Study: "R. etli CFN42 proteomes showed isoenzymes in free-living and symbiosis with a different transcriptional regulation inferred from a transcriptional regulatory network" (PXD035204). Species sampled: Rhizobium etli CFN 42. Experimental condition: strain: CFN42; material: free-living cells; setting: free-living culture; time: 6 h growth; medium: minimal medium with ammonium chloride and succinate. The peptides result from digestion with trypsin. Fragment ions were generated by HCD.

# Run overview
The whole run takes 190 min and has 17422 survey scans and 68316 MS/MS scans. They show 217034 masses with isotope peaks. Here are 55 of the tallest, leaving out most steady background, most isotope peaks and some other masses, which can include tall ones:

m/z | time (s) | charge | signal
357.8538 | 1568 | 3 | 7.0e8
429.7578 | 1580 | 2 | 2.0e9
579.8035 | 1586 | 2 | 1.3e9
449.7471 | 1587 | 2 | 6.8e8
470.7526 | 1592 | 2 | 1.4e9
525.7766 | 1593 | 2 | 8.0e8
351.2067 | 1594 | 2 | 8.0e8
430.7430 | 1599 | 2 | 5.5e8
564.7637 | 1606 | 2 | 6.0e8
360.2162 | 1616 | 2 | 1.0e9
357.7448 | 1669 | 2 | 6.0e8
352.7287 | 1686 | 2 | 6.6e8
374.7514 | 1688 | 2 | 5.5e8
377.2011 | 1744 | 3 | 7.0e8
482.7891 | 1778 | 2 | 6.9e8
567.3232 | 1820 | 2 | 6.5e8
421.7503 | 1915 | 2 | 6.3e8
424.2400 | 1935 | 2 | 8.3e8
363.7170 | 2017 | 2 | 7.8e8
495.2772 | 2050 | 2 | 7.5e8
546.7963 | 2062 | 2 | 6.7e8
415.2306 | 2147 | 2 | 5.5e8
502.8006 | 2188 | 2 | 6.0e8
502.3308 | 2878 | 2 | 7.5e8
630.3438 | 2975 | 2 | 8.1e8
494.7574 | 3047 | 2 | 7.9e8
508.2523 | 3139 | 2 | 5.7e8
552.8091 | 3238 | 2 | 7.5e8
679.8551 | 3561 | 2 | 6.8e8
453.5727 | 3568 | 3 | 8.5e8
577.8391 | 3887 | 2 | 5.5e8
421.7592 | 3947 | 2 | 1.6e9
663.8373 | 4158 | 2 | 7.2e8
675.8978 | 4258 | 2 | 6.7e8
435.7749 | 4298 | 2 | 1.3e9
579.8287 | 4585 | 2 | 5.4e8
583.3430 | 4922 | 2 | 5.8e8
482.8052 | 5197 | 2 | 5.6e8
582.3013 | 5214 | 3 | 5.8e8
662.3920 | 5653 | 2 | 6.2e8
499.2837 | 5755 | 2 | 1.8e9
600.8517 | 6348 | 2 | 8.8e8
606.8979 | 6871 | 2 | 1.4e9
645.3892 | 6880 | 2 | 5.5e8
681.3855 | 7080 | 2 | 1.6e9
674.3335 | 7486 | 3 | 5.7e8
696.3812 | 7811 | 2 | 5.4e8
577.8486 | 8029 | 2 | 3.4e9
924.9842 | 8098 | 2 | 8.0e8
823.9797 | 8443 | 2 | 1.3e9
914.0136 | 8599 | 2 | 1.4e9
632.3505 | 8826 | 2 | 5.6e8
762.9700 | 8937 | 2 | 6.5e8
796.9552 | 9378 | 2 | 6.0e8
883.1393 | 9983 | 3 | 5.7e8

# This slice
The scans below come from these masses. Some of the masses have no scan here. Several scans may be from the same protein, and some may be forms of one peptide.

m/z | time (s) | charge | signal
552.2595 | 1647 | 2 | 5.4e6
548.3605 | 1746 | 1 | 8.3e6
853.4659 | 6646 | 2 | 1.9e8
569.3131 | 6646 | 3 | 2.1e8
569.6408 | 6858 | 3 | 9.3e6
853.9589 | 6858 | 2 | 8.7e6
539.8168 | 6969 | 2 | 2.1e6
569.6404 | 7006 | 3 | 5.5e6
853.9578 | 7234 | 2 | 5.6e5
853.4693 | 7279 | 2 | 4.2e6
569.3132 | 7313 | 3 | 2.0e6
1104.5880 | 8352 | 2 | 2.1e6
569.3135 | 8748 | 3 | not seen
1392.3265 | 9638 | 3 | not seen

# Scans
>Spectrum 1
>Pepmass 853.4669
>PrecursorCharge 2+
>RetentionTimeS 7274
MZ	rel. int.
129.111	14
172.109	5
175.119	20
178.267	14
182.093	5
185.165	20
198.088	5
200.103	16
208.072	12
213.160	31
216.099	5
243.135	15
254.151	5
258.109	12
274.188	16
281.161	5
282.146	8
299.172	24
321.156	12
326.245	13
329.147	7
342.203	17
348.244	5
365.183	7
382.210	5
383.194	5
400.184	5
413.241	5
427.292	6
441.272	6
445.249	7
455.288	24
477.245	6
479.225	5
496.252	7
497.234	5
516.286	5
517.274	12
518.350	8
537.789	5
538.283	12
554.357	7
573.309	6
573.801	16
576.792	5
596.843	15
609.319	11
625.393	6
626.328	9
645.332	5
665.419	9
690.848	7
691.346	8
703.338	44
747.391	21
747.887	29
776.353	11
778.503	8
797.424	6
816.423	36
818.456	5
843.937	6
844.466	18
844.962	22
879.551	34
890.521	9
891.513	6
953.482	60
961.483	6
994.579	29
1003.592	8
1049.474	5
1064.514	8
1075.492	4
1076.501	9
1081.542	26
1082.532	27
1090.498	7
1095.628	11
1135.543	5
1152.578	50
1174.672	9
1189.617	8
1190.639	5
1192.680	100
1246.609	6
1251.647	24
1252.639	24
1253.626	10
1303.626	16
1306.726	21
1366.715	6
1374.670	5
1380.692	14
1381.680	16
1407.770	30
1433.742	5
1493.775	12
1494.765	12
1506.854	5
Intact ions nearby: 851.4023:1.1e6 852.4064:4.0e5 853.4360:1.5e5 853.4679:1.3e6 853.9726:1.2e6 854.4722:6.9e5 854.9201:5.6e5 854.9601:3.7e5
Hits:
1. LVLEVAQHLGENEVR (99%)
From: ATP synthase subunit beta (atpD, Q2K3H0)
Interpreted peaks: y1 = 175.119; y2 = 274.188; y4 = 517.274; y6 = 703.338; y7 = 816.423; y8 = 953.482; y8(2+) = 477.245; y9 = 1081.542; y10 = 1152.578; y10(2+) = 576.792; y11 = 1251.647; y11(2+) = 626.328; y12 = 1380.692; y12(2+) = 690.848; y13 = 1493.775; y13(2+) = 747.391; b2 = 213.160; b3 = 326.245; b4 = 455.288; b5 = 554.357; b6 = 625.393; b9 = 1003.592; y9-17 = 1064.514; y10-17 = 1135.543; a2 = 185.165; a4 = 427.292; prec-18(2+) = 844.466; VAQ internal = 299.172; VLE internal = 342.203; LEVA internal = 413.241; VLEV internal = 441.272; y12(2+) isotope = 691.346; y13(2+) isotope = 747.887; prec-18(2+) isotope = 844.962; y11 isotope = 1252.639

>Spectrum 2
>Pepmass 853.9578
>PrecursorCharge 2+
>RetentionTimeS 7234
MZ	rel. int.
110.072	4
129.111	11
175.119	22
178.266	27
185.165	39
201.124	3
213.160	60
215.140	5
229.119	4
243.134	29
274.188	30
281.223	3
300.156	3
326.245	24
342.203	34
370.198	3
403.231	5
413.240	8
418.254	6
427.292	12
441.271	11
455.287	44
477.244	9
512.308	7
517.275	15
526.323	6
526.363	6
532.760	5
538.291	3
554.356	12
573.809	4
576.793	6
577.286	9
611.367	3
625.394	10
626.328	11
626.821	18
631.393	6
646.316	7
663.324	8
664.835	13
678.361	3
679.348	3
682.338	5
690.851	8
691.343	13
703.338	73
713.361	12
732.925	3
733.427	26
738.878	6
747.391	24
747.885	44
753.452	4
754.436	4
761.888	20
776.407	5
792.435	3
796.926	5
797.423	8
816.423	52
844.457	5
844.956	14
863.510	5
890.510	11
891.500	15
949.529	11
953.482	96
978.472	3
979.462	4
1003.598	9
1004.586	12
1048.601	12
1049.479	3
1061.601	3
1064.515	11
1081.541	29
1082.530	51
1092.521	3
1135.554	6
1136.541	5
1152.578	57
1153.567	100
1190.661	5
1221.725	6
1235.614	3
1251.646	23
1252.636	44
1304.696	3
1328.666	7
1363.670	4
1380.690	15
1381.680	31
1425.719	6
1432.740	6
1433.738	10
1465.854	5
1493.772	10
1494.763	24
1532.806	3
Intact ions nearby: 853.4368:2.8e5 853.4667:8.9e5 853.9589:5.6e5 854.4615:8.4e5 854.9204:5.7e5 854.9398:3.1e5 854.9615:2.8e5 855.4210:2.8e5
Against scan 1, the neutral mass is about 0.98 Da heavier. Recurring here: scan 1's b6, y1, y2, y4, y6, y7, y8 and y8(2+). Moved by the same mass, divided by the ion's charge: scan 1's b9 to 1004.586, y9 to 1082.530, y10 to 1153.567, y10(2+) to 577.286, y11 to 1252.636.
Hits:
1. LVLEVAQ[+0.9840]HLGENEVR (99%)
From: ATP synthase subunit beta (atpD, Q2K3H0)
Interpreted peaks: y1 = 175.119; y2 = 274.188; y3 = 403.231; y4 = 517.275; y5 = 646.316; y6 = 703.338; y7 = 816.423; y8 = 953.482; y8(2+) = 477.244; y9 = 1082.530; y10 = 1153.567; y10(2+) = 577.286; y11 = 1252.636; y11(2+) = 626.821; y12 = 1381.680; y12(2+) = 691.343; y13 = 1494.763; y13(2+) = 747.885; y14(2+) = 797.423; b2 = 213.160; b3 = 326.245; b4 = 455.287; b5 = 554.356; b6 = 625.394; b7 = 754.436; b8 = 891.500; b9 = 1004.586; b10 = 1061.601; b11 = 1190.661; b12 = 1304.696; b13 = 1433.738; b14 = 1532.806; y9-18 = 1064.515; y9-18(2+) = 532.760; y10-18 = 1135.554; y10-17 = 1136.541; y11-17 = 1235.614; y12-18 = 1363.670; y12-18(2+) = 682.338; y13-18(2+) = 738.878; a2 = 185.165; a4 = 427.292; a5 = 526.363; prec-18(2+) = 844.956; EV-28 internal = 201.124; LE-28 internal = 215.140; EV internal = 229.119; LE internal = 243.134; EVA internal = 300.156; VLE internal = 342.203; LEVA internal = 413.240; VLEV internal = 441.271; H immonium = 110.072

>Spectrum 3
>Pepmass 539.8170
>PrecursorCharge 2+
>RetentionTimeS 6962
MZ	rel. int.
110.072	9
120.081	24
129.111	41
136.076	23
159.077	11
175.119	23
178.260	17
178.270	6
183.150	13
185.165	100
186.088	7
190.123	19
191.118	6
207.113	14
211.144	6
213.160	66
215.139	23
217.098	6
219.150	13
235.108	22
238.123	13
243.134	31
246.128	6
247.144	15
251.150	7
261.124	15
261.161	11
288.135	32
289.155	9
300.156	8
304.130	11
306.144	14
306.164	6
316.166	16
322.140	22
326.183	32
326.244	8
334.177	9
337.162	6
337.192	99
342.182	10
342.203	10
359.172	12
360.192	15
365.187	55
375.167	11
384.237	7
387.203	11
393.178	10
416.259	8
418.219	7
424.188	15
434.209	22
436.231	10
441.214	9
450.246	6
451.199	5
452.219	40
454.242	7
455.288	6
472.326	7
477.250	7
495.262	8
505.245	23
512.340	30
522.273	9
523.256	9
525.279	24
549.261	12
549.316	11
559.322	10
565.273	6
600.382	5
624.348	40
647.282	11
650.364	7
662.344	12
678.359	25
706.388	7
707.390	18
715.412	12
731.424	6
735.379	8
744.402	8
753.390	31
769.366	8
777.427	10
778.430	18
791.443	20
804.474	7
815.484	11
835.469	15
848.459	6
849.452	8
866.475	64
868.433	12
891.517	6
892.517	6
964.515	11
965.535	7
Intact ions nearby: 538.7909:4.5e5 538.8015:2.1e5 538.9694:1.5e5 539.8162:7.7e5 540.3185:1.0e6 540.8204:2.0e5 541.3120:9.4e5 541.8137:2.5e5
Against scan 1, the neutral mass is about 627.30 Da lighter. The peaks in common include that scan's b2, b3 and b4. Shifted by that mass: scan 1's y8 to 326.183 (y3 here), y9 to 454.242 (y4 here), y10 to 525.279 (y5 here), y11 to 624.348 (y6 here), y12 to 753.390 (y7 here).
Hits:
1. LVLEVAQHLG (99%)
From: ATP synthase subunit beta (atpD, Q2K3H0)
Interpreted peaks: y3 = 326.183; y4 = 454.242; y5 = 525.279; y6 = 624.348; y7 = 753.390; y8 = 866.475; y9 = 965.535; b2 = 213.160; b3 = 326.244; b4 = 455.288; y4-18 = 436.231; y7-18 = 735.379; y8-18 = 848.459; y8-17 = 849.452; a2 = 185.165; EVA internal = 300.156; AQH internal = 337.162; VLE internal = 342.203; AQHL internal = 450.246; H immonium = 110.072

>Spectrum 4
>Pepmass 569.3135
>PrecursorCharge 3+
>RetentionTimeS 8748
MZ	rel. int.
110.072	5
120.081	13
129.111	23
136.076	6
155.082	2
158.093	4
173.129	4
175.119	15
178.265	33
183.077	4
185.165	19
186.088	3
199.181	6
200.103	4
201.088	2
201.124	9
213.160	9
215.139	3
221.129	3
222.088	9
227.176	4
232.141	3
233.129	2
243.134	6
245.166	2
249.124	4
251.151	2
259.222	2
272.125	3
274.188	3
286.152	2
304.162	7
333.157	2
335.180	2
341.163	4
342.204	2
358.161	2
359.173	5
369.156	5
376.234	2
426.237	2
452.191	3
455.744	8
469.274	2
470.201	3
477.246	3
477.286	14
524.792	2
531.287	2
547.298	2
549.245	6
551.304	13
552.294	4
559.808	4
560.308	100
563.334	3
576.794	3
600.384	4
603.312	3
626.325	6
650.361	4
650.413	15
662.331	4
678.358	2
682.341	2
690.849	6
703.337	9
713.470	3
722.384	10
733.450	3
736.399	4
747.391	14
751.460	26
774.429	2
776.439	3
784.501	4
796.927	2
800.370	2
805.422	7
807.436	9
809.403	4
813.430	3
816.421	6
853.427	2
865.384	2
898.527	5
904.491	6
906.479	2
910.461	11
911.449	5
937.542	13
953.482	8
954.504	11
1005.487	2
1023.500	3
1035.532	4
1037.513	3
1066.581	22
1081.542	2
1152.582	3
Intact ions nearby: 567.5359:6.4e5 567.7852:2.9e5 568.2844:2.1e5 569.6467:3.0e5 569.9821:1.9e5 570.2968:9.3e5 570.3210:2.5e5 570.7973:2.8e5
The same neutral mass as scan 1, in a different charge state, but 25 min later. Shared peaks include scan 1's y8, y8(2+), y9, y10, y10(2+), y11(2+), y12(2+) and y13(2+).
Hits:
1. LVLEVAQHLGENEVR (99%)
From: ATP synthase subunit beta (atpD, Q2K3H0)
Interpreted peaks: y1 = 175.119; y2 = 274.188; y6 = 703.337; y7 = 816.421; y8 = 953.482; y8(2+) = 477.246; y9 = 1081.542; y10 = 1152.582; y10(2+) = 576.794; y11(2+) = 626.325; y12(2+) = 690.849; y13(2+) = 747.391; y14(2+) = 796.927; b2 = 213.160; y1-17 = 158.093; y12-17(2+) = 682.341; a2 = 185.165; H immonium = 110.072
Looks chimeric with: NAFADLLGYR [z=2] - b2 = 186.088; b3 = 333.157; y6 = 736.399; y7 = 807.436; y8 = 954.504

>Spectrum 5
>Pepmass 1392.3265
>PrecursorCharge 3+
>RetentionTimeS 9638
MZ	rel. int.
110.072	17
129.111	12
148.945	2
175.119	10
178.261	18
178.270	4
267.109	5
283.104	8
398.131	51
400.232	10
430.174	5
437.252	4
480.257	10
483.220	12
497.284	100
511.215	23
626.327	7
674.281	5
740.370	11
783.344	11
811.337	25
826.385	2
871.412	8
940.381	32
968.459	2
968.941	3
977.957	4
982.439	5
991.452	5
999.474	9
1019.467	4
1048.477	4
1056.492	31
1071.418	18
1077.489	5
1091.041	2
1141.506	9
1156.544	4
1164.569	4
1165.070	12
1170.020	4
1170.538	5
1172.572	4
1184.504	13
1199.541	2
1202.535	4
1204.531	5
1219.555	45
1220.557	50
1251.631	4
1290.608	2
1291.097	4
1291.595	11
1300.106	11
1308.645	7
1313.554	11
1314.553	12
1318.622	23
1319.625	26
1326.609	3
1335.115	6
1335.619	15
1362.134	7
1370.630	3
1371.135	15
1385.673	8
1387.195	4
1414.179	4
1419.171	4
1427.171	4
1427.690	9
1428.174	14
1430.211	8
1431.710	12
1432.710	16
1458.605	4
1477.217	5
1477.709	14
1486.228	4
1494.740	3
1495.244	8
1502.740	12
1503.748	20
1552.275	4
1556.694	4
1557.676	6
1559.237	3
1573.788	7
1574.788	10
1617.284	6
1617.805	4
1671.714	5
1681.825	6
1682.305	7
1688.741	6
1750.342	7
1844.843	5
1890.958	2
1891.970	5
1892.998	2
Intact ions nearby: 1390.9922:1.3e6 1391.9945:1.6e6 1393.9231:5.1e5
Hits:
1. EGNDLYHEM[+15.9949]IESNVNKHGGGEGSKAALVYGQMNEPPGAR as its M+3 isotope (60%)
2. EGNDLYHEMIESNVNKH[+15.9949]GGGEGSKAALVYGQMNEPPGAR as its M+3 isotope (25%)
Same sequence; the site is what is uncertain.
From: a variant or close relative of ATP synthase subunit beta (atpD, Q2K3H0)
Interpreted peaks under the best match: y1 = 175.119; y4 = 400.232; y5 = 497.284; y6 = 626.327; y7 = 740.370; y8 = 871.412; y9 = 999.474; y10 = 1056.492; y11 = 1219.555; y12 = 1318.622; y13 = 1431.710; y14 = 1502.740; y15 = 1573.788; y29(2+) = 1477.709; b11(2+) = 674.281; y5-17 = 480.257; y9-17 = 982.439; y11-17 = 1202.535; b3-18 = 283.104; b4-18 = 398.131; b5-18 = 511.215; b7-18 = 811.337; b8-18 = 940.381; HE internal = 267.109; YHE internal = 430.174; H immonium = 110.072; y11 isotope = 1220.557; y12 isotope = 1319.625; y13 isotope = 1432.710; y14 isotope = 1503.748; y15 isotope = 1574.788

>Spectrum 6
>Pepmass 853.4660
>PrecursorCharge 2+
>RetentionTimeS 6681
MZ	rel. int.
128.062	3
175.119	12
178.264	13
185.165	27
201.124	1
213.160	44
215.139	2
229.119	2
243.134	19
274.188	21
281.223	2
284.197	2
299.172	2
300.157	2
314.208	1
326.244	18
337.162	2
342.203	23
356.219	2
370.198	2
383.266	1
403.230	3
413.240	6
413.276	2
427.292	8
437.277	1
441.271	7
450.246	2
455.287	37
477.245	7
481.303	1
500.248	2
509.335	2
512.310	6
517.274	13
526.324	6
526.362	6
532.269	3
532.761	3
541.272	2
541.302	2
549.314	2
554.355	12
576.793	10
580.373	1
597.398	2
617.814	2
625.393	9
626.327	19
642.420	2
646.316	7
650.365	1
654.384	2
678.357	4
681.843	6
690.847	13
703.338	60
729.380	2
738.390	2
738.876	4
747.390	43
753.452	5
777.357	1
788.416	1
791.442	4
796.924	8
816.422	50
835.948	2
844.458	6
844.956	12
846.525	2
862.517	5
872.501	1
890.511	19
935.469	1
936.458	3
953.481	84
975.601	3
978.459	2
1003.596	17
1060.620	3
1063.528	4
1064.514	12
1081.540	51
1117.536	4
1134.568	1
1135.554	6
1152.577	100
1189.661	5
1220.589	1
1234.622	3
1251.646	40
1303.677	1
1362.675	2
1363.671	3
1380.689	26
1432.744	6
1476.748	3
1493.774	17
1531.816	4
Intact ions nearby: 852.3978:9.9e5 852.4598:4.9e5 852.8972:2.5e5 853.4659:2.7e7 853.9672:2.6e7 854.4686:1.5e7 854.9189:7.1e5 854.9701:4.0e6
Same neutral mass as scan 4, in a different charge state, but 34 min earlier. The peaks in common include scan 4's y8(2+), y9, y10, y10(2+), y11(2+), y12(2+), y13(2+) and y14(2+).
Hits:
1. LVLEVAQHLGENEVR (99%)
From: ATP synthase subunit beta (atpD, Q2K3H0)
Interpreted peaks: y1 = 175.119; y2 = 274.188; y3 = 403.230; y4 = 517.274; y5 = 646.316; y6 = 703.338; y7 = 816.422; y8 = 953.481; y8(2+) = 477.245; y9 = 1081.540; y9(2+) = 541.272; y10 = 1152.577; y10(2+) = 576.793; y11 = 1251.646; y11(2+) = 626.327; y12 = 1380.689; y12(2+) = 690.847; y13 = 1493.774; y13(2+) = 747.390; y14(2+) = 796.924; b2 = 213.160; b3 = 326.244; b4 = 455.287; b5 = 554.355; b6 = 625.393; b7 = 753.452; b8 = 890.511; b9 = 1003.596; b10 = 1060.620; b11 = 1189.661; b13 = 1432.744; b14 = 1531.816; y4-17 = 500.248; y8-18 = 935.469; y8-17 = 936.458; y9-18 = 1063.528; y9-17 = 1064.514; y9-18(2+) = 532.269; y9-17(2+) = 532.761; y10-18 = 1134.568; y10-17 = 1135.554; y11-17 = 1234.622; y11-17(2+) = 617.814; y12-18 = 1362.675; y12-17 = 1363.671; y12-18(2+) = 681.843; y13-17 = 1476.748; y13-18(2+) = 738.390; y13-17(2+) = 738.876; y14-17(2+) = 788.416; b4-18 = 437.277; b8-18 = 872.501; a2 = 185.165; a4 = 427.292; a5 = 526.362; a6 = 597.398; a8 = 862.517; a9 = 975.601; prec-18(2+) = 844.458; prec-17(2+) = 844.956; EV-28 internal = 201.124; LE-28 internal = 215.139; EV internal = 229.119; LE internal = 243.134; VAQ internal = 299.172; EVA internal = 300.157; AQH internal = 337.162; VLE internal = 342.203; LEVA internal = 413.240; VLEV internal = 441.271; AQHL internal = 450.246

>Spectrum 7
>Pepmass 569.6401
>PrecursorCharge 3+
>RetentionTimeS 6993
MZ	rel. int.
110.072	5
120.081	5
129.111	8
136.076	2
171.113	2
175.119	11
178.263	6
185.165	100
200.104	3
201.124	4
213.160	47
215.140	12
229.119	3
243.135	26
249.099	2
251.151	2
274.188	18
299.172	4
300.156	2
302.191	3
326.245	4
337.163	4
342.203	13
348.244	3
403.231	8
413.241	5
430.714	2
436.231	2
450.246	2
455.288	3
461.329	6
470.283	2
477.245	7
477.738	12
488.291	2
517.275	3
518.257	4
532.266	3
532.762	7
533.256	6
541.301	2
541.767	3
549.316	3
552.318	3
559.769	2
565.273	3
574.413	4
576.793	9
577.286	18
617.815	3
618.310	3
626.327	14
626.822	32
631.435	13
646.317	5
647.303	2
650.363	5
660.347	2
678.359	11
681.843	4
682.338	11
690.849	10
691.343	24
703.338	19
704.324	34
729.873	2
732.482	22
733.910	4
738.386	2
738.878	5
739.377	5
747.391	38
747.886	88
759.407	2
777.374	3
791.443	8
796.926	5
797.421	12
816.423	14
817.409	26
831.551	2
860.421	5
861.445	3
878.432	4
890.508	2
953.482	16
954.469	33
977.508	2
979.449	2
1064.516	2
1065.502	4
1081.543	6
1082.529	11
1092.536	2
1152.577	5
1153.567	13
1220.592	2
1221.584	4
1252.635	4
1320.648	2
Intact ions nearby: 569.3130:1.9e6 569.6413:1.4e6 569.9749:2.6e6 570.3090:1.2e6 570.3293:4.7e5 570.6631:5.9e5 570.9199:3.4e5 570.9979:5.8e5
The same neutral mass as scan 2, at another charge, but 4 min earlier. A modification may sit on another residue here, which would move the fragments between the two sites. The peaks in common include that scan's y9, y10, y10(2+), y11, y11(2+), y12(2+), y13(2+) and y14(2+).
Hits:
1. LVLEVAQHLGEN[+0.9840]EVR (80%)
2. LVLEVAQ[+0.9840]HLGENEVR (10%)
Same sequence; the site is what is uncertain.
From: ATP synthase subunit beta (atpD, Q2K3H0)
Interpreted peaks under the best match: y1 = 175.119; y2 = 274.188; y3 = 403.231; y4 = 518.257; y5 = 647.303; y6 = 704.324; y7 = 817.409; y8 = 954.469; y8(2+) = 477.738; y9 = 1082.529; y9(2+) = 541.767; y10 = 1153.567; y10(2+) = 577.286; y11 = 1252.635; y11(2+) = 626.822; y12(2+) = 691.343; y13(2+) = 747.886; y14(2+) = 797.421; b2 = 213.160; b3 = 326.245; b4 = 455.288; b8 = 890.508; y9-18 = 1064.516; y9-17 = 1065.502; y9-18(2+) = 532.762; y9-17(2+) = 533.256; y11-18(2+) = 617.815; y11-17(2+) = 618.310; y12-18(2+) = 682.338; y13-18(2+) = 738.878; y13-17(2+) = 739.377; a2 = 185.165; VA internal = 171.113; AQ internal = 200.104; EV-28 internal = 201.124; LE-28 internal = 215.140; EV internal = 229.119; LE internal = 243.135; HL internal = 251.151; VAQ internal = 299.172; EVA internal = 300.156; AQH internal = 337.163; VLE internal = 342.203; LEVA internal = 413.241; VAQH internal = 436.231; AQHL internal = 450.246; H immonium = 110.072

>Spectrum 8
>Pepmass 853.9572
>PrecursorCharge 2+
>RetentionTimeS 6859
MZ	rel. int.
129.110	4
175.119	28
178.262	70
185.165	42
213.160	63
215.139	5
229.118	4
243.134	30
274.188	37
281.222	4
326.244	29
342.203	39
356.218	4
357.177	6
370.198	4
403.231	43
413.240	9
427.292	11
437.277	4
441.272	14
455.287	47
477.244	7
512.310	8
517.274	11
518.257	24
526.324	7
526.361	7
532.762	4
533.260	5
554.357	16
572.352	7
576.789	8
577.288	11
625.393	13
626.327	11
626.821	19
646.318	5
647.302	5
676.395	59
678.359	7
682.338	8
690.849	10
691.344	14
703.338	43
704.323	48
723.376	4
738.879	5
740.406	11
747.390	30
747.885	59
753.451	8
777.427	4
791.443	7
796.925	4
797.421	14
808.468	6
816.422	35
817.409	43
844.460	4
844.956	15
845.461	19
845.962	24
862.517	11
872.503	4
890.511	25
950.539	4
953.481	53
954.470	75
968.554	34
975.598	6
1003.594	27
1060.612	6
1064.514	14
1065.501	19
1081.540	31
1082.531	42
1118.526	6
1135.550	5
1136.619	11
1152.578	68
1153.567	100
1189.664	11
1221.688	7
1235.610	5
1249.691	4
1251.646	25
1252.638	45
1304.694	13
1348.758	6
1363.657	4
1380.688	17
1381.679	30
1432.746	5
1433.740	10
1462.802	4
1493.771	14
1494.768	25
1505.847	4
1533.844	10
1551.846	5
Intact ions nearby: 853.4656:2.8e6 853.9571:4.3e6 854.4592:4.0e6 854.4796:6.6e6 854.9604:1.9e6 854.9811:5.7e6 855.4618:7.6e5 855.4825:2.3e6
Same precursor as scan 2, but 6 min earlier. A modification may sit on another residue here, which would move the fragments between the two sites. Recurring here: scan 2's y10(2+), y11, y11(2+), y12, y12(2+), y13, y13(2+) and y14(2+).
Hits:
1. LVLEVAQHLGEN[+0.9840]EVR (99%)
From: ATP synthase subunit beta (atpD, Q2K3H0)
Interpreted peaks: y1 = 175.119; y2 = 274.188; y3 = 403.231; y4 = 518.257; y5 = 647.302; y6 = 704.323; y7 = 817.409; y8 = 954.470; y9 = 1082.531; y10 = 1153.567; y10(2+) = 577.288; y11 = 1252.638; y11(2+) = 626.821; y12 = 1381.679; y12(2+) = 691.344; y13 = 1494.768; y13(2+) = 747.885; y14(2+) = 797.421; b2 = 213.160; b3 = 326.244; b4 = 455.287; b5 = 554.357; b6 = 625.393; b7 = 753.451; b8 = 890.511; b9 = 1003.594; b10 = 1060.612; b11 = 1189.664; b12 = 1304.694; b13 = 1433.740; y9-18 = 1064.514; y9-17 = 1065.501; y9-18(2+) = 532.762; y9-17(2+) = 533.260; y10-18 = 1135.550; y11-17 = 1235.610; y12-18 = 1363.657; y12-18(2+) = 682.338; y13-18(2+) = 738.879; b4-18 = 437.277; b8-18 = 872.503; a2 = 185.165; a4 = 427.292; a5 = 526.361; a8 = 862.517; a9 = 975.598; prec-18(2+) = 844.956; prec-17(2+) = 845.461; LE-28 internal = 215.139; EV internal = 229.118; LE internal = 243.134; VLE internal = 342.203; LEVA internal = 413.240; VLEV internal = 441.272; prec-17(2+) isotope = 845.962

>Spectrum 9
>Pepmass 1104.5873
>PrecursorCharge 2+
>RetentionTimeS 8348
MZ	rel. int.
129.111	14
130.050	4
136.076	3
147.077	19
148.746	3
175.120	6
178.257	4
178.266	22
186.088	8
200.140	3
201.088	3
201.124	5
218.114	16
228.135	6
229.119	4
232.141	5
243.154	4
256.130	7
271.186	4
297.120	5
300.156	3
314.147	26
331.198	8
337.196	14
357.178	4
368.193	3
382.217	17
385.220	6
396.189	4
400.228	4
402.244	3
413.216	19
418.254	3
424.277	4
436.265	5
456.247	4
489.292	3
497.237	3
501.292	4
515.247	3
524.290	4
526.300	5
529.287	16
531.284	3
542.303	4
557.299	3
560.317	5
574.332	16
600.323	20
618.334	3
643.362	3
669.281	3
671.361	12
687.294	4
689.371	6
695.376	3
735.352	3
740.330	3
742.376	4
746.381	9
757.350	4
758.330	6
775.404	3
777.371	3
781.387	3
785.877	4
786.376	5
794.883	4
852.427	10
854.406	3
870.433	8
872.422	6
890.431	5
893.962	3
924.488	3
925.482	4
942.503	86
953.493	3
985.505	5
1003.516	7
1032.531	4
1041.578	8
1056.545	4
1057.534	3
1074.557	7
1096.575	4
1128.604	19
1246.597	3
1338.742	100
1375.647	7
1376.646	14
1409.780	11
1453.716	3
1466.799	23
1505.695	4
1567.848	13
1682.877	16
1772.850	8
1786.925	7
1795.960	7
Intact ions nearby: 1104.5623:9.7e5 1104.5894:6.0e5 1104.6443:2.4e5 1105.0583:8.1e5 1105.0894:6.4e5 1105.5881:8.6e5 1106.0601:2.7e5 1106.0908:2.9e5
Hits:
1. GQQVIDTGAPISVPVGNETLGR (98%)
From: a variant or close relative of ATP synthase subunit beta (atpD, Q2K3H0)
Interpreted peaks: y1 = 175.120; y2 = 232.141; y7 = 746.381; y9 = 942.503; y10 = 1041.578; y11 = 1128.604; y13 = 1338.742; y14 = 1409.780; y15 = 1466.799; y16 = 1567.848; y17 = 1682.877; y18 = 1795.960; b2 = 186.088; b3 = 314.147; b4 = 413.216; b5 = 526.300; b7 = 742.376; b9 = 870.433; y9-18 = 924.488; y9-17 = 925.482; b3-17 = 297.120; b4-17 = 396.189; b8-18 = 781.387; b9-18 = 852.427; a4 = 385.220; QV-28 internal = 200.140; IS internal = 201.124; QV internal = 228.135; ID internal = 229.119; PVGN internal = 368.193; QVID internal = 456.247; PVGNE internal = 497.237

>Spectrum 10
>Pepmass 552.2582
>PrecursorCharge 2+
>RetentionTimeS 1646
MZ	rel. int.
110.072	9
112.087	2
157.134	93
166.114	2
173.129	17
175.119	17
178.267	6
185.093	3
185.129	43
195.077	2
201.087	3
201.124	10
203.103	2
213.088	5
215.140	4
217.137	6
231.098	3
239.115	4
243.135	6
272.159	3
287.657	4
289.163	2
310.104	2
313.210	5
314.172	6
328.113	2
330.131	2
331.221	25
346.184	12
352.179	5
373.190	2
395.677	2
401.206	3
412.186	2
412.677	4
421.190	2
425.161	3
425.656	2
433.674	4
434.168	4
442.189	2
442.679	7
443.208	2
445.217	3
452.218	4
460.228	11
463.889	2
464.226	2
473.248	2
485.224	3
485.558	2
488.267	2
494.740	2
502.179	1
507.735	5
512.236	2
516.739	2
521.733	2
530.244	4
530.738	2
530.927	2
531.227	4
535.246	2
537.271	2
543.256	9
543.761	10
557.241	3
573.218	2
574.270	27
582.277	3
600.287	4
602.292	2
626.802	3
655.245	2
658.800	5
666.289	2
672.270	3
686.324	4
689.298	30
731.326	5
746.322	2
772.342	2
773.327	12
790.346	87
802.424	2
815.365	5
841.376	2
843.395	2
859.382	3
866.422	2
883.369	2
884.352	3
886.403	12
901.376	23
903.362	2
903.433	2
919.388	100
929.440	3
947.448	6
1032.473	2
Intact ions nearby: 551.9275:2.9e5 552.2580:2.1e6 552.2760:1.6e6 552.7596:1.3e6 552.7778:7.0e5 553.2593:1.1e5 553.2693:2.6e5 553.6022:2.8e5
Hits:
1. ALETDNNGNR (99%)
From: ATP synthase subunit beta (atpD, Q2K3H0)
Interpreted peaks: y1 = 175.119; y2 = 289.163; y3 = 346.184; y4 = 460.228; y5 = 574.270; y6 = 689.298; y7 = 790.346; y7(2+) = 395.677; y8 = 919.388; y9 = 1032.473; y9(2+) = 516.739; b2 = 185.129; b3 = 314.172; b5 = 530.244; y5-17 = 557.241; y6-17 = 672.270; y7-18 = 772.342; y8-18 = 901.376; y9-18(2+) = 507.735; b5-18 = 512.236; a2 = 157.134; prec-18(2+) = 543.256; ET-28 internal = 203.103; ET-18 internal = 213.088; LE-28 internal = 215.140; ET internal = 231.098; LE internal = 243.135; R-17 immonium = 112.087; prec-18(2+) isotope = 543.761

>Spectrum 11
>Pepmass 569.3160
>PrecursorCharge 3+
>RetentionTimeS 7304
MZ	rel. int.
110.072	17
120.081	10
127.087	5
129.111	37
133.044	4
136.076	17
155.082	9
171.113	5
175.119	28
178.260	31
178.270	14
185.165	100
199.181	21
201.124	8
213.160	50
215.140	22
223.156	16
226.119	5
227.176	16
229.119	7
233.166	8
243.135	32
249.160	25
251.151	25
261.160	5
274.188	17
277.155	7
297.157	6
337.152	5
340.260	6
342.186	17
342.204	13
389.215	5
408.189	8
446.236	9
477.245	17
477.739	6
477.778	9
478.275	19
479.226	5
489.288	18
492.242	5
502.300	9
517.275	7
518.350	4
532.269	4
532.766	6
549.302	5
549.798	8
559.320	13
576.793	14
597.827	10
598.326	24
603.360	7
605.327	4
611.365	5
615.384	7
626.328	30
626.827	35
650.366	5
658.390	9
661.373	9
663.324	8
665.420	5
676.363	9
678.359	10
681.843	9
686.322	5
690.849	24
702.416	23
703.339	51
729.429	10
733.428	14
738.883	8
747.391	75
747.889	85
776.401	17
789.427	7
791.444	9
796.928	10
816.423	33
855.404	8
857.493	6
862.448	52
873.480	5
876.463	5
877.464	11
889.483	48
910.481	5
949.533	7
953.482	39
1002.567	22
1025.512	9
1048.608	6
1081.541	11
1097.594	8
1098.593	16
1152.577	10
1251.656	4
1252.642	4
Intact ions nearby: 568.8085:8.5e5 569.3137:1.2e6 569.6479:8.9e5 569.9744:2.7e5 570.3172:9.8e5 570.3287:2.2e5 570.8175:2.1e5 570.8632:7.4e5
Same neutral mass as scan 1, at another charge and at about the same time. Shared peaks include that scan's y8(2+), y9, y10, y10(2+), y11, y11(2+), y12(2+) and y13(2+).
Hits:
1. LVLEVAQHLGENEVR (99%)
From: ATP synthase subunit beta (atpD, Q2K3H0)
Interpreted peaks: y1 = 175.119; y2 = 274.188; y4 = 517.275; y6 = 703.339; y7 = 816.423; y8 = 953.482; y8(2+) = 477.245; y9 = 1081.541; y10 = 1152.577; y10(2+) = 576.793; y11 = 1251.656; y11(2+) = 626.328; y12(2+) = 690.849; y13(2+) = 747.391; y14(2+) = 796.928; b2 = 213.160; b9(2+) = 502.300; y9-18(2+) = 532.269; y9-17(2+) = 532.766; y12-18(2+) = 681.843; y13-17(2+) = 738.883; b8-17 = 873.480; a2 = 185.165; VLE internal = 342.204; H immonium = 110.072; y11(2+) isotope = 626.827; y13(2+) isotope = 747.889

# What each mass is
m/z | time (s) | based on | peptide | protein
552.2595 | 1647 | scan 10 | ALETDNNGNR | atpD
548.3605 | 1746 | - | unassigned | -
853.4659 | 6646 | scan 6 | LVLEVAQHLGENEVR | atpD
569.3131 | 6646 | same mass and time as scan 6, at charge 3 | LVLEVAQHLGENEVR | atpD
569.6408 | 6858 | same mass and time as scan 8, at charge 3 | LVLEVAQHLGEN[+0.9840]EVR | atpD
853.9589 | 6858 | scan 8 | LVLEVAQHLGEN[+0.9840]EVR | atpD
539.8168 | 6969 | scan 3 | LVLEVAQHLG | atpD
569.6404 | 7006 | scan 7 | LVLEVAQHLGEN[+0.9840]EVR (site uncertain) | atpD
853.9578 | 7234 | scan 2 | LVLEVAQ[+0.9840]HLGENEVR | atpD
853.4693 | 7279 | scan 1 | LVLEVAQHLGENEVR | atpD
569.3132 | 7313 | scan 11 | LVLEVAQHLGENEVR | atpD
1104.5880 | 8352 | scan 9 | GQQVIDTGAPISVPVGNETLGR | a variant or close relative of atpD
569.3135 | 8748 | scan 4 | LVLEVAQHLGENEVR | atpD
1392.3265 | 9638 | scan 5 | EGNDLYHEM[+15.9949]IESNVNKHGGGEGSKAALVYGQMNEPPGAR as its M+3 isotope (site uncertain) | a variant or close relative of atpD

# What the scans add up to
- Scans 1, 2, 3, 4, 5, 6, 7, 8, 9, 10 and 11: 5 peptides of ATP synthase subunit beta (atpD, Q2K3H0) or of its close relatives.